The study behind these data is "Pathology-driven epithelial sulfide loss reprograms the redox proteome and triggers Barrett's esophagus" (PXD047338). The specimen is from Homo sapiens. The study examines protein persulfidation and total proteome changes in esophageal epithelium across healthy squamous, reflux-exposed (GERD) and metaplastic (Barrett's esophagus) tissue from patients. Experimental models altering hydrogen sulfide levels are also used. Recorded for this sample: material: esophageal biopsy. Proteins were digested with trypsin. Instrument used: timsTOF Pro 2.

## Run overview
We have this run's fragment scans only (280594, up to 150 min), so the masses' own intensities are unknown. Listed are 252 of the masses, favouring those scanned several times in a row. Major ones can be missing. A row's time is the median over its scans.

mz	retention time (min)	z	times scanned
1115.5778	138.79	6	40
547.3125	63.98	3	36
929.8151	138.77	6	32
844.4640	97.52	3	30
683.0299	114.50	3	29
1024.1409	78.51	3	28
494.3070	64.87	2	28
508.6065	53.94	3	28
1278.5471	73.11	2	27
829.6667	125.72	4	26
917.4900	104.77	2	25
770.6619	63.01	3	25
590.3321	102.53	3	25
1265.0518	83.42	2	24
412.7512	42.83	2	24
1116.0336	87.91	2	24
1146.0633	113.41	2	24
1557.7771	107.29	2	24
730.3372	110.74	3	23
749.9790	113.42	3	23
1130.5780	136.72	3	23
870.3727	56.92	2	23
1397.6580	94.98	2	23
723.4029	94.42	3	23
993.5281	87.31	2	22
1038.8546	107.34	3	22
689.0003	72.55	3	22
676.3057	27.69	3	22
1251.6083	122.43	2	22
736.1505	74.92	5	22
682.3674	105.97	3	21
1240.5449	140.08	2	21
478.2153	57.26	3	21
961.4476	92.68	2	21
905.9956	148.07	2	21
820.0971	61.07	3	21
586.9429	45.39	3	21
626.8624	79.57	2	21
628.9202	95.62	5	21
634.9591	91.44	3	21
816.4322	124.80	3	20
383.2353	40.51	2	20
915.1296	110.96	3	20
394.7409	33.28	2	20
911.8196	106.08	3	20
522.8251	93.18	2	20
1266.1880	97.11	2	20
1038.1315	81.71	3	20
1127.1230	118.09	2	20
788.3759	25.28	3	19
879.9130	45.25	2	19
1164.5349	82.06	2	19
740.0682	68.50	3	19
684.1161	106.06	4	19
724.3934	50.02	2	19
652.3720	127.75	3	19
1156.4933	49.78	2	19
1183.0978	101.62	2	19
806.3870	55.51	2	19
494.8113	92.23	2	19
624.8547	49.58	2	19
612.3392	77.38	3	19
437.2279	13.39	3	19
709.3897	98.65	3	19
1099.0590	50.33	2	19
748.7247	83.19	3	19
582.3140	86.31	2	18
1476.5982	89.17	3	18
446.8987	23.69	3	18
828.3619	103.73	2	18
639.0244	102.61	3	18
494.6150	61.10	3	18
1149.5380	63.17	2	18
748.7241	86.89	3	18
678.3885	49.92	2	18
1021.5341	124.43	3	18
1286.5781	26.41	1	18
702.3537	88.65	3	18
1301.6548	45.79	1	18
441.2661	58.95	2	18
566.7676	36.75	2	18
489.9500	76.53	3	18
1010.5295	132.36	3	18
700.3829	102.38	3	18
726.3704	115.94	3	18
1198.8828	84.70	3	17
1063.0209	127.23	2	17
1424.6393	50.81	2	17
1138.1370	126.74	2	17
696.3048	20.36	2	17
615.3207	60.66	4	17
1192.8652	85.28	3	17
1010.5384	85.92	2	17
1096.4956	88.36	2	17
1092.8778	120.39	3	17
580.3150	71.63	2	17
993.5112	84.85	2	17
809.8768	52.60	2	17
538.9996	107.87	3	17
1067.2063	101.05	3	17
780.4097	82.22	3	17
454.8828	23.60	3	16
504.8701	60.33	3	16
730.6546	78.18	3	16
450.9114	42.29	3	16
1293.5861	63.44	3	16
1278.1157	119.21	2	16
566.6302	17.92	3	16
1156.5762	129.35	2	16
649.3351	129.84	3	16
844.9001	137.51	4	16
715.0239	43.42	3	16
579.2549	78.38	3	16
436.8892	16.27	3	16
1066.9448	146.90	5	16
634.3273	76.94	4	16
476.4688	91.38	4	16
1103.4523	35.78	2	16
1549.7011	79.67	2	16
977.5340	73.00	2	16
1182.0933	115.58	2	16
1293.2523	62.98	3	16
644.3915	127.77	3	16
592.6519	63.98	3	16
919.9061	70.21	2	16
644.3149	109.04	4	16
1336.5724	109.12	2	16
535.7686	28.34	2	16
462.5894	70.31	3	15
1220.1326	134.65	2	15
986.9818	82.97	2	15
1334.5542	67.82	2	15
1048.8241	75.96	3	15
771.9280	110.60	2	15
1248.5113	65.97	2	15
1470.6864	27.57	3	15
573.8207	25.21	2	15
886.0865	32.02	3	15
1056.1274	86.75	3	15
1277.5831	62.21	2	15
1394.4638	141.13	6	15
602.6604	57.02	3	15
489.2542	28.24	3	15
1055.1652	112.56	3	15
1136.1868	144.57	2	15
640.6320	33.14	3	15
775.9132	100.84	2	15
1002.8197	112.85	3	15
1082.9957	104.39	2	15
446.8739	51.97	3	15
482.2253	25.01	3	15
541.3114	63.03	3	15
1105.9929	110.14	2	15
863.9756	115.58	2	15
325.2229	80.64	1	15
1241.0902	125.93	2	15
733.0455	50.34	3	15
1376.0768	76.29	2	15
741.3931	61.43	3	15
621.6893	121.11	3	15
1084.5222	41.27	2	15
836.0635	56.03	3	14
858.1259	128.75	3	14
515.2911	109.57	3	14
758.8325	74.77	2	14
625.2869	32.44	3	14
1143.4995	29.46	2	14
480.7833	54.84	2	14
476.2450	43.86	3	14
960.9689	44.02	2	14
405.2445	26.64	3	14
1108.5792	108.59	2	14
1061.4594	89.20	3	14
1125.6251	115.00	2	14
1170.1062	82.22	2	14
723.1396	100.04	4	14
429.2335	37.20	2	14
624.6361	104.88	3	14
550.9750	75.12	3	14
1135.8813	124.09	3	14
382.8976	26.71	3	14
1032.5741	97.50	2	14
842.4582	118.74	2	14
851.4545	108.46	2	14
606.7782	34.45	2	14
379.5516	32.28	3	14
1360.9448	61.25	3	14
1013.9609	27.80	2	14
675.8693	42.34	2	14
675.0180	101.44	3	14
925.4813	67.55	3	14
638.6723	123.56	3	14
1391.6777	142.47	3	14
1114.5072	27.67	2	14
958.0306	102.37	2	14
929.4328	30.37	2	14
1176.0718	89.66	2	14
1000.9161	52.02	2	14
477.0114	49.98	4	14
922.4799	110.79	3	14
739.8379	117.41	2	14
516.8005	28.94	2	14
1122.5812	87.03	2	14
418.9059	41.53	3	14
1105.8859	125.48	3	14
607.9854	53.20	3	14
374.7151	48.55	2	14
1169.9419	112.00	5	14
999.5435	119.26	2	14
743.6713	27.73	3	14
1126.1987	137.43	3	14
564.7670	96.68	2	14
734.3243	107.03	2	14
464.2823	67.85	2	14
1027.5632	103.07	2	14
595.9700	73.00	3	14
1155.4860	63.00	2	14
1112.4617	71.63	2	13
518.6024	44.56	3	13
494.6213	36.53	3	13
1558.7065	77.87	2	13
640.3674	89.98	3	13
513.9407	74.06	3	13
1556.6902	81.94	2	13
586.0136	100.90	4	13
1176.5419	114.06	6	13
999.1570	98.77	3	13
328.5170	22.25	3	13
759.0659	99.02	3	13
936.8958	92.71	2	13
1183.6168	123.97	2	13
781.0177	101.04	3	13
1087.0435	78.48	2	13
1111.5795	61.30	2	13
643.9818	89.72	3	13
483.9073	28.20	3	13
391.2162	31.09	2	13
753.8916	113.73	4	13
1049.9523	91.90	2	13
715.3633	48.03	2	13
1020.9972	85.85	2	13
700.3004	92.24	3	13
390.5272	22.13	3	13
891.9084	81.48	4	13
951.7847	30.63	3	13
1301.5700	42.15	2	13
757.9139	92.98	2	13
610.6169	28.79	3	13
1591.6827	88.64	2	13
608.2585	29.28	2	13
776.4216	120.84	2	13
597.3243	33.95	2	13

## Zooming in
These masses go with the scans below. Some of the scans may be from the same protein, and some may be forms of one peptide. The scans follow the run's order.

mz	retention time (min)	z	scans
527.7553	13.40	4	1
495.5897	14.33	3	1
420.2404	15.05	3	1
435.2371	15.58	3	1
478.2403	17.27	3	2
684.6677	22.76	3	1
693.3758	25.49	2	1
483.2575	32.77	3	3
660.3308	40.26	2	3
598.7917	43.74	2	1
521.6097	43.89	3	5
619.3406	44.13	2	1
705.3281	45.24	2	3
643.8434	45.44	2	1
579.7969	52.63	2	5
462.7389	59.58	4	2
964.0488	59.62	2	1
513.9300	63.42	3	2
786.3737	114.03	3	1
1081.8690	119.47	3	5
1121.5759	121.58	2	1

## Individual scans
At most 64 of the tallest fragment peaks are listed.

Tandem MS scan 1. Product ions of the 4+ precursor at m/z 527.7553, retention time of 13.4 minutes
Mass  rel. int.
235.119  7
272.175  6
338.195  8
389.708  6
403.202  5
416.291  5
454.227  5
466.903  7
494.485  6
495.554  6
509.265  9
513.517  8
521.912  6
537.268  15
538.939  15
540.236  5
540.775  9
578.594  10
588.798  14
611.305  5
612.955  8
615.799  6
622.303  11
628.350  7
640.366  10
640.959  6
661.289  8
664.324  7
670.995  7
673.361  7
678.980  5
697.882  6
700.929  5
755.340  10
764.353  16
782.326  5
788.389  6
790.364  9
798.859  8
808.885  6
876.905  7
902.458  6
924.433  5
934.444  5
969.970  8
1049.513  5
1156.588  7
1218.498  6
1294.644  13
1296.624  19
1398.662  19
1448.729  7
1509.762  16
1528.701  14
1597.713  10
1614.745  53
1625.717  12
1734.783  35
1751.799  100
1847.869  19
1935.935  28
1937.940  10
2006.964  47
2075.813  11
Ions assigned: {"y5": 673.361, "y6 +D": 788.389, "y8²⁺ +ER": 537.268, "y11 +SHT": 1398.662, "y11³⁺": 466.903, "y12²⁺ +E": 764.353, "y13 +S": 1614.745, "y14 +H": 1751.799, "y15³⁺ +L": 622.303, "y16 +A": 1935.935, "y17 +A": 2006.964, "b9": 934.444, "b14³⁺": 521.912, "y9-H2O": 1156.588, "y13-NH3": 1597.713, "y13-H2O²⁺": 798.859, "y14-NH3": 1734.783, "y15-NH3": 1847.869, "y15-NH3²⁺": 924.433}
Ranking:
1) TAALHSESHTERDQEIQR (firm)
From: Liprin-beta-2 (PPFIBP2, Q8ND30)

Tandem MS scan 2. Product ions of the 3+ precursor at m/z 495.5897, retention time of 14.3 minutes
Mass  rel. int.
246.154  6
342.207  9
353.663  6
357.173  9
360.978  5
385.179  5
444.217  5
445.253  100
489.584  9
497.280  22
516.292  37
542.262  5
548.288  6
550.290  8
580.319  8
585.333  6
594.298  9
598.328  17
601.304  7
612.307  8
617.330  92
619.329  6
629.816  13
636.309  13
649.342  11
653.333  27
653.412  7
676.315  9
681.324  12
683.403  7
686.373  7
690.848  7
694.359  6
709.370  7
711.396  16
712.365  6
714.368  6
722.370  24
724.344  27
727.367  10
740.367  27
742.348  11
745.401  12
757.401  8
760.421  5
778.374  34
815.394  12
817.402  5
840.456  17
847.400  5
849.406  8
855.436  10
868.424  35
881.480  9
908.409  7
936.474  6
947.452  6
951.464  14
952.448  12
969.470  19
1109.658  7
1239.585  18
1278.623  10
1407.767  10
Ions assigned: {"y2 +AR": 246.154, "y4 +AQ": 445.253, "y5 +A": 516.292, "y6 +T": 617.330, "y7 +Q": 745.401, "y9 +DS": 947.452, "b6": 653.333, "b7 +S": 740.367, "b8 +Q": 868.424, "b9 +T": 969.470, "b12 +AAQ": 1239.585, "y8-NH3": 815.394, "y11-H2O²⁺": 542.262, "b6-NH3": 636.309, "b7-H2O": 722.370, "b9-H2O": 951.464, "b9-NH3": 952.448, "p-H2O³⁺": 489.584}
Ranking:
1) NLRPGDSQTAAQAR (firm)
From: Immunity-related GTPase family Q protein (IRGQ, Q8WZA9)

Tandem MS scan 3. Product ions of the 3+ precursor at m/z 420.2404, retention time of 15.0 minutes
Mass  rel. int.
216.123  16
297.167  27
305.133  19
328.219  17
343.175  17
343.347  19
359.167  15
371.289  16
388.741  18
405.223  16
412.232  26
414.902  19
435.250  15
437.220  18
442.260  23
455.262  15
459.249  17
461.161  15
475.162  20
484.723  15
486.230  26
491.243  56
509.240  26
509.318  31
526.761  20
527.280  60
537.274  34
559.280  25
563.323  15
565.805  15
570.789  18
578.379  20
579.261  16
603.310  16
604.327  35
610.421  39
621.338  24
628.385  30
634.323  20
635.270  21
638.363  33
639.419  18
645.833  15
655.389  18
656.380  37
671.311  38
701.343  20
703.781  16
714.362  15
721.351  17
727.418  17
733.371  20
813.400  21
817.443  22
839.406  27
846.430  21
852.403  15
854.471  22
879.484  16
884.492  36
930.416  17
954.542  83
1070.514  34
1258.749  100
Ions assigned: {"y5": 491.243, "y6 +L": 604.327, "y7 +E": 733.371, "y10²⁺ +RLQ": 565.805, "b5": 655.389, "b7²⁺ +LD": 442.260, "b8 +A": 954.542, "b4-NH3": 509.318, "b5-NH3": 638.363}
Ranking:
1) KRLQELDAASK (firm)
From: Clathrin light chain B (CLTB, P09497)

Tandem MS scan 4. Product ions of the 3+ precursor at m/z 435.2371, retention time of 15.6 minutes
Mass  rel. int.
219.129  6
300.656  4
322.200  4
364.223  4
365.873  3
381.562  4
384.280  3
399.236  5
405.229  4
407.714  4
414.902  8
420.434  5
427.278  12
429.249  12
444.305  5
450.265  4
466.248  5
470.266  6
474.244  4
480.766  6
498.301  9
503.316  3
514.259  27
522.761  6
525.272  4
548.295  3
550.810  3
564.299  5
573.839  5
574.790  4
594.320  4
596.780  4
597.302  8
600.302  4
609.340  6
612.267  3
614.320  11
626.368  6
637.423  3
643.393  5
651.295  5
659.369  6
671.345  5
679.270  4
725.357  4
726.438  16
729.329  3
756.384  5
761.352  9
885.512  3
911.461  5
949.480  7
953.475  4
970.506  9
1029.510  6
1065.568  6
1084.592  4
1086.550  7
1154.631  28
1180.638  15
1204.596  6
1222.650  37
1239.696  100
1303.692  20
Ions assigned: {"y3 +LRR": 444.305, "y5 +QA": 643.393, "y5²⁺": 322.200, "b3 +RLE": 399.236, "b4 +D": 514.259, "y3-NH3": 427.278, "y5-NH3": 626.368, "y6-CH4SO": 726.438, "y8-CH4SO": 970.506, "b6-CH4SO": 725.357, "b9-CH4SO": 1065.568}
Ranking:
1) RLEDM(+15.99)QALRR (good)
From: Misshapen-like kinase 1 (MINK1, Q8N4C8)

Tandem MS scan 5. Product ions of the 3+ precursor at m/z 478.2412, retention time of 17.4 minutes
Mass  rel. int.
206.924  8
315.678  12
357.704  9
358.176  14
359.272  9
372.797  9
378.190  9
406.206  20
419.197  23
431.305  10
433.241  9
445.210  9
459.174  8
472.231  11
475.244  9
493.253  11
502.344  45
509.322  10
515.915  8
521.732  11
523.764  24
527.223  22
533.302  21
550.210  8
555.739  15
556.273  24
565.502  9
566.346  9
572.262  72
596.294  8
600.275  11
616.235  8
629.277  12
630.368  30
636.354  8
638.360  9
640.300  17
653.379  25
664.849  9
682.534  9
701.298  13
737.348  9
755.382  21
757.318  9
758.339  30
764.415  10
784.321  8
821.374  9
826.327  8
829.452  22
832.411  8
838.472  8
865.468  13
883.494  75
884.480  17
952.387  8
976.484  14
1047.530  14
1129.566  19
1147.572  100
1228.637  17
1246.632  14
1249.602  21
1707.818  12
Ions assigned: {"y9²⁺": 523.764, "y10 +T": 1147.572, "y10-H2O": 1129.566, "p-H2O³⁺": 472.231}
Ranking:
1) ERTLDEAPRPPK + an aluminium ion in place of three protons (+23.958 Da) (site open) (speculative)
2) NRWDETPKTER as its M+1 isotope (speculative)
From: Misshapen-like kinase 1 (MINK1, Q8N4C8), if the peptide is right

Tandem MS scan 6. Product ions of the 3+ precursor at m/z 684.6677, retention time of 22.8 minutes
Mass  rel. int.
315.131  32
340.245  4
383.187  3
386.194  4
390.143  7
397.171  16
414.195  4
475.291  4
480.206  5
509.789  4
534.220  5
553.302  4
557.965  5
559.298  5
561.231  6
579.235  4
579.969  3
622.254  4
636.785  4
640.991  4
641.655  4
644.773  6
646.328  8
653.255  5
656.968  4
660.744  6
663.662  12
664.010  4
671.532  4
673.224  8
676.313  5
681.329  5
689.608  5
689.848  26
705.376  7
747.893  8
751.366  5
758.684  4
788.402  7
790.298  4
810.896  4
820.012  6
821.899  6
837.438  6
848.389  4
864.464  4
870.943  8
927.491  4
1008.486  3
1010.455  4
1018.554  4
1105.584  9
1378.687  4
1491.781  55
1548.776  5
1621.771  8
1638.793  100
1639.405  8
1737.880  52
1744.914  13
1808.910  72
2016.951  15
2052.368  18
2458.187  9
Ions assigned: {"y4": 475.291, "y6 +TE": 705.376, "y10": 1018.554, "y10²⁺": 509.789, "y11 +S": 1105.584, "y11²⁺": 553.302, "y13²⁺ +GE": 646.328, "y14 +S": 1378.687, "y14²⁺": 689.848, "y15 +I": 1491.781, "y16 +M(+15.99)": 1638.793, "y17 +V": 1737.880, "y18 +A": 1808.910, "b3 +DQA": 315.131, "b4 +V": 414.195, "b5 +M(+15.99)": 561.231, "y14-NH3²⁺": 681.329, "y16-NH3": 1621.771, "y16-H2O²⁺": 810.896, "y18-CH4SO": 1744.914, "b4-NH3": 397.171}
Ranking:
1) DQAVM(+15.99)ISGESGAGKTEATKR (firm)
From: Unconventional myosin-Ic (MYO1C, O00159)

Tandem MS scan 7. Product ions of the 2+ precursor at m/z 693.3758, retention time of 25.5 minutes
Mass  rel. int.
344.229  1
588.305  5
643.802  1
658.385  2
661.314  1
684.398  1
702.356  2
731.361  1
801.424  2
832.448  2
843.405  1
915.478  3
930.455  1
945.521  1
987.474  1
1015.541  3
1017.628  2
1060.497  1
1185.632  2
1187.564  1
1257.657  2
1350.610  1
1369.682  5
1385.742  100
Ions assigned: {"y5": 588.305, "y6 +N": 702.356, "y7 +V": 801.424, "y8 +N": 915.478, "y12": 1257.657, "b7": 684.398}
Ranking:
1) KGSVVNVNPTNTR (good)
From: Misshapen-like kinase 1 (MINK1, Q8N4C8) (or a close relative)

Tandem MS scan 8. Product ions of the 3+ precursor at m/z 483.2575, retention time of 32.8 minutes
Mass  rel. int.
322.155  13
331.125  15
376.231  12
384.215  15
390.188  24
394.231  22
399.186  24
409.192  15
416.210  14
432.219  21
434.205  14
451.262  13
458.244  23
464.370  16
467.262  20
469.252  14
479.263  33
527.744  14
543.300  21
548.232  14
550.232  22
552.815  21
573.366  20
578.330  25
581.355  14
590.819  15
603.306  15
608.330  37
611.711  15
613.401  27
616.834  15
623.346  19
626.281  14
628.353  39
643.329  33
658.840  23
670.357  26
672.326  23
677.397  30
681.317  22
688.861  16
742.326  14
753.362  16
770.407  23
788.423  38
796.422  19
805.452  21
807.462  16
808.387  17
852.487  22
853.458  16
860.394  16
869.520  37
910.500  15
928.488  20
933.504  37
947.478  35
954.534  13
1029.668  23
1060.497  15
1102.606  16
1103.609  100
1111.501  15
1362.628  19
Ions assigned: {"y4": 479.263, "y5 +V": 578.330, "y6 +V": 677.397, "y7 +Q": 805.452, "y8 +Q": 933.504, "y8²⁺": 467.262, "y10 +GL": 1103.609, "y11²⁺ +E": 616.834, "y13²⁺ +GS": 688.861, "y6-CH4SO": 613.401, "y7-NH3": 788.423, "y8-CH4SO": 869.520, "b7-NH3": 626.281, "int(GSEG)": 331.125}
Ranking:
1) AGSEGLQQVVGM(+15.99)KK (firm)
From: Immunity-related GTPase family Q protein (IRGQ, Q8WZA9)

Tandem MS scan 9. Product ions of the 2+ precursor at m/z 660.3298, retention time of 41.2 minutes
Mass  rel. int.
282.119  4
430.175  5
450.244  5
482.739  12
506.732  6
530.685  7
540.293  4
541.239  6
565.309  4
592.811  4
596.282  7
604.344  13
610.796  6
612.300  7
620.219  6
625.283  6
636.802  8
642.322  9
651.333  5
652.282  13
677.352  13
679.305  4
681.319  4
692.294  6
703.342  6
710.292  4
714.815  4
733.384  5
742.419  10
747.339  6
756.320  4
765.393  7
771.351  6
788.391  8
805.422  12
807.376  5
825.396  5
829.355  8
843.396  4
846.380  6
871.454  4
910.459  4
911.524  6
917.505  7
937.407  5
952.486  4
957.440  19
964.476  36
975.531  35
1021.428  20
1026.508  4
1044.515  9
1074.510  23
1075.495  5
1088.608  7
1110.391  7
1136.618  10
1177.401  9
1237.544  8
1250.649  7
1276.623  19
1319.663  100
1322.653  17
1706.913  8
Ions assigned: {"y4": 450.244, "y6 +QV": 677.352, "y7 +Q": 805.422, "y9 +GL": 975.531, "b8": 771.351, "b11 +VVG": 1026.508, "y7-NH3": 788.391, "y9-CH4SO": 911.524, "b7-H2O": 625.283, "b10-NH3": 952.486, "p-H2O²⁺": 651.333}
Ranking:
1) AGSEGLQQVVGM(+15.99)K (firm)
From: Immunity-related GTPase family Q protein (IRGQ, Q8WZA9)

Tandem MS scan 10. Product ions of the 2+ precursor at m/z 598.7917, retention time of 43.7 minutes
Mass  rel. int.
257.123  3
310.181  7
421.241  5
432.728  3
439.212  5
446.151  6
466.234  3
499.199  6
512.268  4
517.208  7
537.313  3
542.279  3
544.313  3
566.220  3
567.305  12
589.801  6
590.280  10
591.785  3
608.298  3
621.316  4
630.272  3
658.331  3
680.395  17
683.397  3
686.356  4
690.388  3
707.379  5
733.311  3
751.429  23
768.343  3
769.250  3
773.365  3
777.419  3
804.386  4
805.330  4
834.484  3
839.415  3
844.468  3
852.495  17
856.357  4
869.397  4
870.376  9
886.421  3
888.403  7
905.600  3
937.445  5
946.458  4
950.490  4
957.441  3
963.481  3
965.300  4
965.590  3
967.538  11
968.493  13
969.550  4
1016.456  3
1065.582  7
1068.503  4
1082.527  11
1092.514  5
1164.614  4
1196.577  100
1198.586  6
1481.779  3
Ions assigned: {"y2 +YK": 310.181, "y3 +E": 439.212, "y4 +K": 567.305, "y5 +L": 680.395, "y6 +A": 751.429, "y7 +T": 852.495, "y9 +DD": 1082.527, "b4": 446.151, "b6 +AL": 630.272, "y7-H2O": 834.484, "y8-NH3": 950.490, "b8-H2O": 869.397, "b8-NH3": 870.376, "p-NH3²⁺": 590.280, "p": 1196.577}
Ranking:
1) NDDTALKEYK (firm)
From: UV excision repair protein RAD23 homolog B (RAD23B, P54727)

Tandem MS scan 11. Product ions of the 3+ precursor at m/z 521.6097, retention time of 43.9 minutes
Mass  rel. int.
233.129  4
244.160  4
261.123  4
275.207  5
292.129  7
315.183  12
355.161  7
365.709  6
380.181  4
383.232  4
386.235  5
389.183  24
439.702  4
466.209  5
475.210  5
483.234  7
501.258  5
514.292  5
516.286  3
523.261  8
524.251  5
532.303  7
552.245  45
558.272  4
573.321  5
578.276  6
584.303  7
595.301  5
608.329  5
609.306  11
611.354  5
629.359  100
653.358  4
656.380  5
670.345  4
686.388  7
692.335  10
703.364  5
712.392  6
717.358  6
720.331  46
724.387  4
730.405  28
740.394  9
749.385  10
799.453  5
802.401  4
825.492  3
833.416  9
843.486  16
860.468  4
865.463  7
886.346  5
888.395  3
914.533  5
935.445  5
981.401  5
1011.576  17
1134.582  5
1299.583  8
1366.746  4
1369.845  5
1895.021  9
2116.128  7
Ions assigned: {"y2 +KK": 275.207, "y4 +EQ": 532.303, "y5 +P": 629.359, "y5²⁺": 315.183, "y6 +T": 730.405, "y6²⁺": 365.709, "y7 +L": 843.486, "y8 +A": 914.533, "y9 +P": 1011.576, "b2 +PY": 261.123, "b3 +Q": 389.183, "b4 +Y": 552.245, "b6 +PA": 720.331, "b7 +L": 833.416, "y3-NH3": 386.235, "y4-H2O": 514.292, "y5-H2O": 611.354, "y6-H2O": 712.392, "y7-H2O": 825.492, "y12-H2O²⁺": 724.387, "a2": 233.129, "a4": 524.251, "a6": 692.335, "int(YQ)": 292.129, "int(PEQ)": 355.161}
Ranking:
1) PYQYPALTPEQKK (firm)
From: Fructose-bisphosphate aldolase A (ALDOA, P04075)

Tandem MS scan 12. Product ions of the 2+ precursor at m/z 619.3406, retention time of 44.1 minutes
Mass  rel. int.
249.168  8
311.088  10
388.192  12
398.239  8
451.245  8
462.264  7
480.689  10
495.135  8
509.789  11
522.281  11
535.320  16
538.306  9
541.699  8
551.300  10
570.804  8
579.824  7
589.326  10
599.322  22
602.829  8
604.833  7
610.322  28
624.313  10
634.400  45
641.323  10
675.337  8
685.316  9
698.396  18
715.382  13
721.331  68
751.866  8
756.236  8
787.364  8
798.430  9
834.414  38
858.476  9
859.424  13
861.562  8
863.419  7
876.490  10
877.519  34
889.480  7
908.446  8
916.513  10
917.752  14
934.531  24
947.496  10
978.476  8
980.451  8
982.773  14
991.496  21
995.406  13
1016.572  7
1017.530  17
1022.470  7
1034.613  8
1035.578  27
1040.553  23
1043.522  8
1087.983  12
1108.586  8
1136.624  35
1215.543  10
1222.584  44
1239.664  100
Ions assigned: {"y5": 535.320, "y8 +N(+0.98)KV": 877.519, "y9 +G": 934.531, "y10 +T": 1035.578, "y11 +T": 1136.624, "b10": 978.476}
Ranking:
1) TTTGN(+0.98)KVFGALK (good)
From: Large ribosomal subunit protein uL18 (RPL5, P46777)

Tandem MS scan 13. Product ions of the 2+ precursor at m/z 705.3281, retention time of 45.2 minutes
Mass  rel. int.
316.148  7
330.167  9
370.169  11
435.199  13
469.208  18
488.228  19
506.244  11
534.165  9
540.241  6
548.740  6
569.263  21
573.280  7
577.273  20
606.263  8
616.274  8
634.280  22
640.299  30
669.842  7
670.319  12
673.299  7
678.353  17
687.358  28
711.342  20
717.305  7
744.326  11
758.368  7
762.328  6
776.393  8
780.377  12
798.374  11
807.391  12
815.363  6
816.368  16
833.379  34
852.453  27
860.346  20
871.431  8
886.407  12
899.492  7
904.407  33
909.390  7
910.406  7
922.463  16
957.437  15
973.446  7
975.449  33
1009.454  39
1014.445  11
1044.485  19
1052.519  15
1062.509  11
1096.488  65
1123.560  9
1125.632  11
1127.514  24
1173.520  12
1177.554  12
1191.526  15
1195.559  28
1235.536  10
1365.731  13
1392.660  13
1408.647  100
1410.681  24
Ions assigned: {"y5": 506.244, "y6 +A": 577.273, "y9 +AGA": 776.393, "b6": 634.280, "b8 +AG": 762.328, "b9 +A": 833.379, "b10 +A": 904.407, "b11 +A": 975.449, "b13 +SE": 1191.526, "y3-H2O": 330.167, "y5-H2O": 488.228, "y9-H2O": 758.368, "y13-H2O": 1127.514, "b6-H2O": 616.274, "b8-H2O": 744.326, "b9-H2O": 815.363, "b9-NH3": 816.368, "b10-H2O": 886.407, "b11-H2O": 957.437, "b12-H2O": 1044.485, "b13-H2O": 1173.520, "int(PSGQ)": 370.169}
Ranking:
1) YTPSGQAGAAASESL (good)
From: Fructose-bisphosphate aldolase A (ALDOA, P04075)

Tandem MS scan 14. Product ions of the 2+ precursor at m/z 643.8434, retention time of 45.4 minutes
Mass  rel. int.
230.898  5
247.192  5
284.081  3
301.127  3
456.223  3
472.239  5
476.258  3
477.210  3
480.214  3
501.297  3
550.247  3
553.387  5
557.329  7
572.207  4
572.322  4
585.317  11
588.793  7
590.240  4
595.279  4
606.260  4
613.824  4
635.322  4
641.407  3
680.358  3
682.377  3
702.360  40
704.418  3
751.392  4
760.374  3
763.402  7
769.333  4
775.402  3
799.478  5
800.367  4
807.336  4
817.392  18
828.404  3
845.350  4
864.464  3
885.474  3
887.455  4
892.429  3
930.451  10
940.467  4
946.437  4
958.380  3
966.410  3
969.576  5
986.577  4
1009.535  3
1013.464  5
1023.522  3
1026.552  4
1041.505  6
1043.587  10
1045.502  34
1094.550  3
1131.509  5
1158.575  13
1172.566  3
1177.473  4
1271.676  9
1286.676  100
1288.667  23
Ions assigned: {"y6": 702.360, "y7 +D": 817.392, "y9 +DI": 1045.502, "y10 +I": 1158.575, "b5": 585.317, "b6 +P": 682.377, "b8 +EE": 940.467, "b9 +T": 1041.505, "y7-NH3": 800.367, "a5": 557.329, "p-NH3²⁺": 635.322, "p": 1286.676}
Ranking:
1) KIDIDPEETVK (firm)
From: UV excision repair protein RAD23 homolog B (RAD23B, P54727)

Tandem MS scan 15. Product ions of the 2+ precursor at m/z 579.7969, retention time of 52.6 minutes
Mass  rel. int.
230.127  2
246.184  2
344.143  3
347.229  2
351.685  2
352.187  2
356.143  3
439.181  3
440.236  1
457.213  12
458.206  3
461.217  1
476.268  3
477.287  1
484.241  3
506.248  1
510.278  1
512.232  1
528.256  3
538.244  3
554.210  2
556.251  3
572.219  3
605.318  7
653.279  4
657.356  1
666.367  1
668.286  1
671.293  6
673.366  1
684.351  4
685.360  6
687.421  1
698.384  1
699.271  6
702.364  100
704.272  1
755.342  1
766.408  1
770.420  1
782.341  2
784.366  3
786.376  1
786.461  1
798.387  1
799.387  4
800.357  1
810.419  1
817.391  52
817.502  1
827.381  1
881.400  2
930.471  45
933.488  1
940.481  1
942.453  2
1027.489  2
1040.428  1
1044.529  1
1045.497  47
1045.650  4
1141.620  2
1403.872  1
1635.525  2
Relative to scan 14, this peptide measures about 128.09 Da lighter. Shared peaks include that scan's y6, y7 and y9.
Ions assigned: {"y2 +VK": 246.184, "y3 +T": 347.229, "y4 +E": 476.268, "y5 +E": 605.318, "y6 +P": 702.364, "y6²⁺": 351.685, "y7 +D": 817.391, "y8 +I": 930.471, "y9 +D": 1045.497, "y6-H2O": 684.351, "y7-H2O": 799.387, "y7-NH3": 800.357, "y9-H2O": 1027.489, "int(DID)": 344.143, "int(PEE)": 356.143}
Ranking:
1) IDIDPEETVK (firm)
From: UV excision repair protein RAD23 homolog B (RAD23B, P54727)

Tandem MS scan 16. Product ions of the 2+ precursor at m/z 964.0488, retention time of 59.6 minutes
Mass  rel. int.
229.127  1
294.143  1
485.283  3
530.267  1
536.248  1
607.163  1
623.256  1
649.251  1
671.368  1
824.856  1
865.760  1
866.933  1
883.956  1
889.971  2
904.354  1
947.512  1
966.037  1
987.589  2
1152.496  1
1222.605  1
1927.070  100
Ions assigned: -
Ranking: none found

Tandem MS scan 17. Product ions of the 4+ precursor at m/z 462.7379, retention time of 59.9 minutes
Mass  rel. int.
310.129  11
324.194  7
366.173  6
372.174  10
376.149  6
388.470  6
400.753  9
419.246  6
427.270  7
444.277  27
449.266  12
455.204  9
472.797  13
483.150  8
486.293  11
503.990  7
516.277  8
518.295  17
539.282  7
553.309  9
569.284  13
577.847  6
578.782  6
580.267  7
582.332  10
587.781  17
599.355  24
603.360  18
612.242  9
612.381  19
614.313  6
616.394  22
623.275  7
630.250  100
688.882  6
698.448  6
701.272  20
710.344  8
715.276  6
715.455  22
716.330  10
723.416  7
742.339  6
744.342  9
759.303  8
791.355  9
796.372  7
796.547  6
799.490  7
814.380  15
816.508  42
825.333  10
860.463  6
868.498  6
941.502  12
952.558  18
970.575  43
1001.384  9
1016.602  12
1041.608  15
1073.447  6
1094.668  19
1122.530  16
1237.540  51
Ions assigned: {"y5": 616.394, "y6 +V": 715.455, "y7 +T": 816.508, "y8²⁺ +A": 444.277, "y10²⁺ +AM(+15.99)": 553.309, "b3 +FSH": 372.174, "b5 +EE": 630.250, "b7 +IA": 814.380, "y3-NH3": 427.270, "y5-NH3": 599.355, "y7-NH3": 799.490, "b5-H2O": 612.242, "b7-H2O": 796.372}
Ranking:
1) FSHEEIAM(+15.99)ATVTALRR (firm)
From: Fructose-bisphosphate aldolase A (ALDOA, P04075)

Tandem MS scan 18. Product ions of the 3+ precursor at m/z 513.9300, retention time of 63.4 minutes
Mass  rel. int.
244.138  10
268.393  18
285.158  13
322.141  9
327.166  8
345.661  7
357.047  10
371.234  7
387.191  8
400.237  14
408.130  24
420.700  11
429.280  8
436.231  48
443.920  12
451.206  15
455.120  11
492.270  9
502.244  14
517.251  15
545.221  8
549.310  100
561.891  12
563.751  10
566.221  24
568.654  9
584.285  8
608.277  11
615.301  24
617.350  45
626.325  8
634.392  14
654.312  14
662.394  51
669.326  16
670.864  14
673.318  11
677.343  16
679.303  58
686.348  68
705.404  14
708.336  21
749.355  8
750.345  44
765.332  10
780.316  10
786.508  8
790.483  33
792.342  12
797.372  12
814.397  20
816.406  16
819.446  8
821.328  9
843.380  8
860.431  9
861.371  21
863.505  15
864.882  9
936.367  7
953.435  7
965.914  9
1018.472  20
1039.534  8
Ions assigned: {"y4": 566.221, "y5 +L": 679.303, "y6 +A": 750.345, "b5": 436.231, "b6 +L": 549.310, "b7 +L": 662.394, "y7-CH4SO": 814.397, "y7-NH3": 861.371}
Ranking:
1) AAHGVLLQALDEM(+15.99)R (good)
From: Immunity-related GTPase family Q protein (IRGQ, Q8WZA9)

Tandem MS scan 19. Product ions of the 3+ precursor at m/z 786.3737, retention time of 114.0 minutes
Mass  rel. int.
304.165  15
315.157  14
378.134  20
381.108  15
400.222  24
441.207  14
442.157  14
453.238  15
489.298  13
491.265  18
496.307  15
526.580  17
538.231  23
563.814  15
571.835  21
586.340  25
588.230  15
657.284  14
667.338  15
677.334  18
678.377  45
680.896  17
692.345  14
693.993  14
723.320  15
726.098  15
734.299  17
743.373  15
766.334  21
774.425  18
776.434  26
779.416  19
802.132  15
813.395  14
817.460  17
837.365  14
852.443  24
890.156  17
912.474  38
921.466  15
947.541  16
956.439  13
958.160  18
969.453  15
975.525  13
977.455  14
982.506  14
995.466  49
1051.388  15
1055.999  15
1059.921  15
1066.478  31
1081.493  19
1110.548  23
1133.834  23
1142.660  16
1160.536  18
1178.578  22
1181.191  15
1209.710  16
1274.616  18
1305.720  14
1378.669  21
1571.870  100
Ions assigned: {"y5": 489.298, "y8 +DGI": 774.425, "y9 +M(+15.99)": 921.466, "y11 +EQ": 1178.578, "b11": 1066.478, "y11-H2O": 1160.536, "y12-NH3": 1274.616}
Ranking:
1) (+42.01)-ASDASHALEAALEQM(+15.99)DGIIAGTK (tentative)
From: Liprin-beta-2 (PPFIBP2, Q8ND30), if the peptide is right

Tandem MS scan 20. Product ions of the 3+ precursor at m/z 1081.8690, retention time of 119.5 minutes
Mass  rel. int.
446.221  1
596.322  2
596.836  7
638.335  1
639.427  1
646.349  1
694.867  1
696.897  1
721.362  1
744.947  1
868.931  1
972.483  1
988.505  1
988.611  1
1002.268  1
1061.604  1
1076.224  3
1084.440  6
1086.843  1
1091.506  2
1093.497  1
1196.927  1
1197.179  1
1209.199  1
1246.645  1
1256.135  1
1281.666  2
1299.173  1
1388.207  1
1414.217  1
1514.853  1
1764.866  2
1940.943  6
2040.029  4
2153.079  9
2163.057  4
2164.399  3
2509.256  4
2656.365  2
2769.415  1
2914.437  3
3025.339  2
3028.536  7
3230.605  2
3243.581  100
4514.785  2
Ions assigned: {"y9²⁺": 596.322, "y16": 1940.943, "y17 +V": 2040.029, "y18 +I": 2153.079, "y21 +EQV": 2509.256, "y22 +F": 2656.365, "y24²⁺ +GN": 1414.217, "y25 +S": 2914.437, "b10": 1091.506, "y21-NH3²⁺": 1246.645, "p": 3243.581}
Ranking:
1) SELSGNFEQVIVGM(+15.99)M(+15.99)TPTVLYDVQELRR (good)
From: Annexin A4 (ANXA4, P09525)

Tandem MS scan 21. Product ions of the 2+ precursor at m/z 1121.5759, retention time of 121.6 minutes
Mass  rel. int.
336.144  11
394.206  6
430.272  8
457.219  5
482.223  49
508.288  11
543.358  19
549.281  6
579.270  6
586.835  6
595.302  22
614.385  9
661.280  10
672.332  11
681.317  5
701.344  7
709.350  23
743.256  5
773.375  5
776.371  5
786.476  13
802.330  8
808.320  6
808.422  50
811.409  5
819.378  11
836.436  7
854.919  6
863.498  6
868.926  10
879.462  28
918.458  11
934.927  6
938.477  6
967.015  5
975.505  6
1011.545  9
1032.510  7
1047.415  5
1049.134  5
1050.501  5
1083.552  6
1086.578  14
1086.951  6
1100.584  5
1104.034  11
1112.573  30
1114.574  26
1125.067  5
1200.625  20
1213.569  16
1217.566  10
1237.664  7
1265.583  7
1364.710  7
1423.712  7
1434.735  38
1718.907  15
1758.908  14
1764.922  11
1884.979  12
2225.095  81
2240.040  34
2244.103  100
Ions assigned: {"y4": 430.272, "y5 +L": 543.358, "y6 +A": 614.385, "y8 +TA": 786.476, "y12": 1086.578, "y13 +N": 1200.625, "y15 +AY": 1434.735, "b4": 482.223, "b5 +L": 595.302, "b6 +N": 709.350, "b7 +V": 808.422, "b8 +A": 879.462, "b11 +YNG": 1213.569, "y11-H2O": 1011.545, "p-H2O²⁺": 1112.573}
Ranking:
1) (-17.03)-QLQELNVAYNGAGDTAALALAR (firm)
From: NLR family member X1 (NLRX1, Q86UT6)

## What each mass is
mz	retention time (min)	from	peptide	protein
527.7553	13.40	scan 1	TAALHSESHTERDQEIQR	PPFIBP2
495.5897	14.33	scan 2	NLRPGDSQTAAQAR	IRGQ
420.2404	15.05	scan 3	KRLQELDAASK	CLTB
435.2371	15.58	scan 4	RLEDM(+15.99)QALRR	MINK1
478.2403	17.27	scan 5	ERTLDEAPRPPK + an aluminium ion in place of three protons (+23.958 Da) (site open) (only a guess)	MINK1, if the peptide is right
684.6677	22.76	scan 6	DQAVM(+15.99)ISGESGAGKTEATKR	MYO1C
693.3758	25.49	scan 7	KGSVVNVNPTNTR	MINK1 (or a close relative)
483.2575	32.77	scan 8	AGSEGLQQVVGM(+15.99)KK	IRGQ
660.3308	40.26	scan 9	AGSEGLQQVVGM(+15.99)K	IRGQ
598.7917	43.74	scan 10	NDDTALKEYK	RAD23B
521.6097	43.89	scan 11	PYQYPALTPEQKK	ALDOA
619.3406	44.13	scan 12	TTTGN(+0.98)KVFGALK	RPL5
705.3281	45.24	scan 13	YTPSGQAGAAASESL	ALDOA
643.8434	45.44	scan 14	KIDIDPEETVK	RAD23B
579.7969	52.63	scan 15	IDIDPEETVK	RAD23B
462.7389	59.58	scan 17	FSHEEIAM(+15.99)ATVTALRR	ALDOA
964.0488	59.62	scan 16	unlabelled	-
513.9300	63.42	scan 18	AAHGVLLQALDEM(+15.99)R	IRGQ
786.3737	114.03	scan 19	(+42.01)-ASDASHALEAALEQM(+15.99)DGIIAGTK (uncertain)	PPFIBP2, if the peptide is right
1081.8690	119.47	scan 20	SELSGNFEQVIVGM(+15.99)M(+15.99)TPTVLYDVQELRR	ANXA4
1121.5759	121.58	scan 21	(-17.03)-QLQELNVAYNGAGDTAALALAR	NLRX1

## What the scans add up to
- Scans 2, 8, 9 and 18: 4 peptides of Immunity-related GTPase family Q protein (IRGQ, Q8WZA9). These scans cover residues 115-128, 389-402 and 596-609 of its 623 residues.
- Scans 4 and 7: 2 peptides of Misshapen-like kinase 1 (MINK1, Q8N4C8). These scans cover residues 429-438 and 991-1003 of its 1332 residues. 1 of the peptides could also come from a close relative. Scan 5 may belong here too.
- Scans 10, 14 and 15: 3 peptides of UV excision repair protein RAD23 homolog B (RAD23B, P54727). These scans cover residues 14-24 and 54-63 of its 409 residues.
- Scans 11, 13 and 17: 3 peptides of Fructose-bisphosphate aldolase A (ALDOA, P04075). These scans cover residues 2-14, 244-259 and 343-357 of its 364 residues.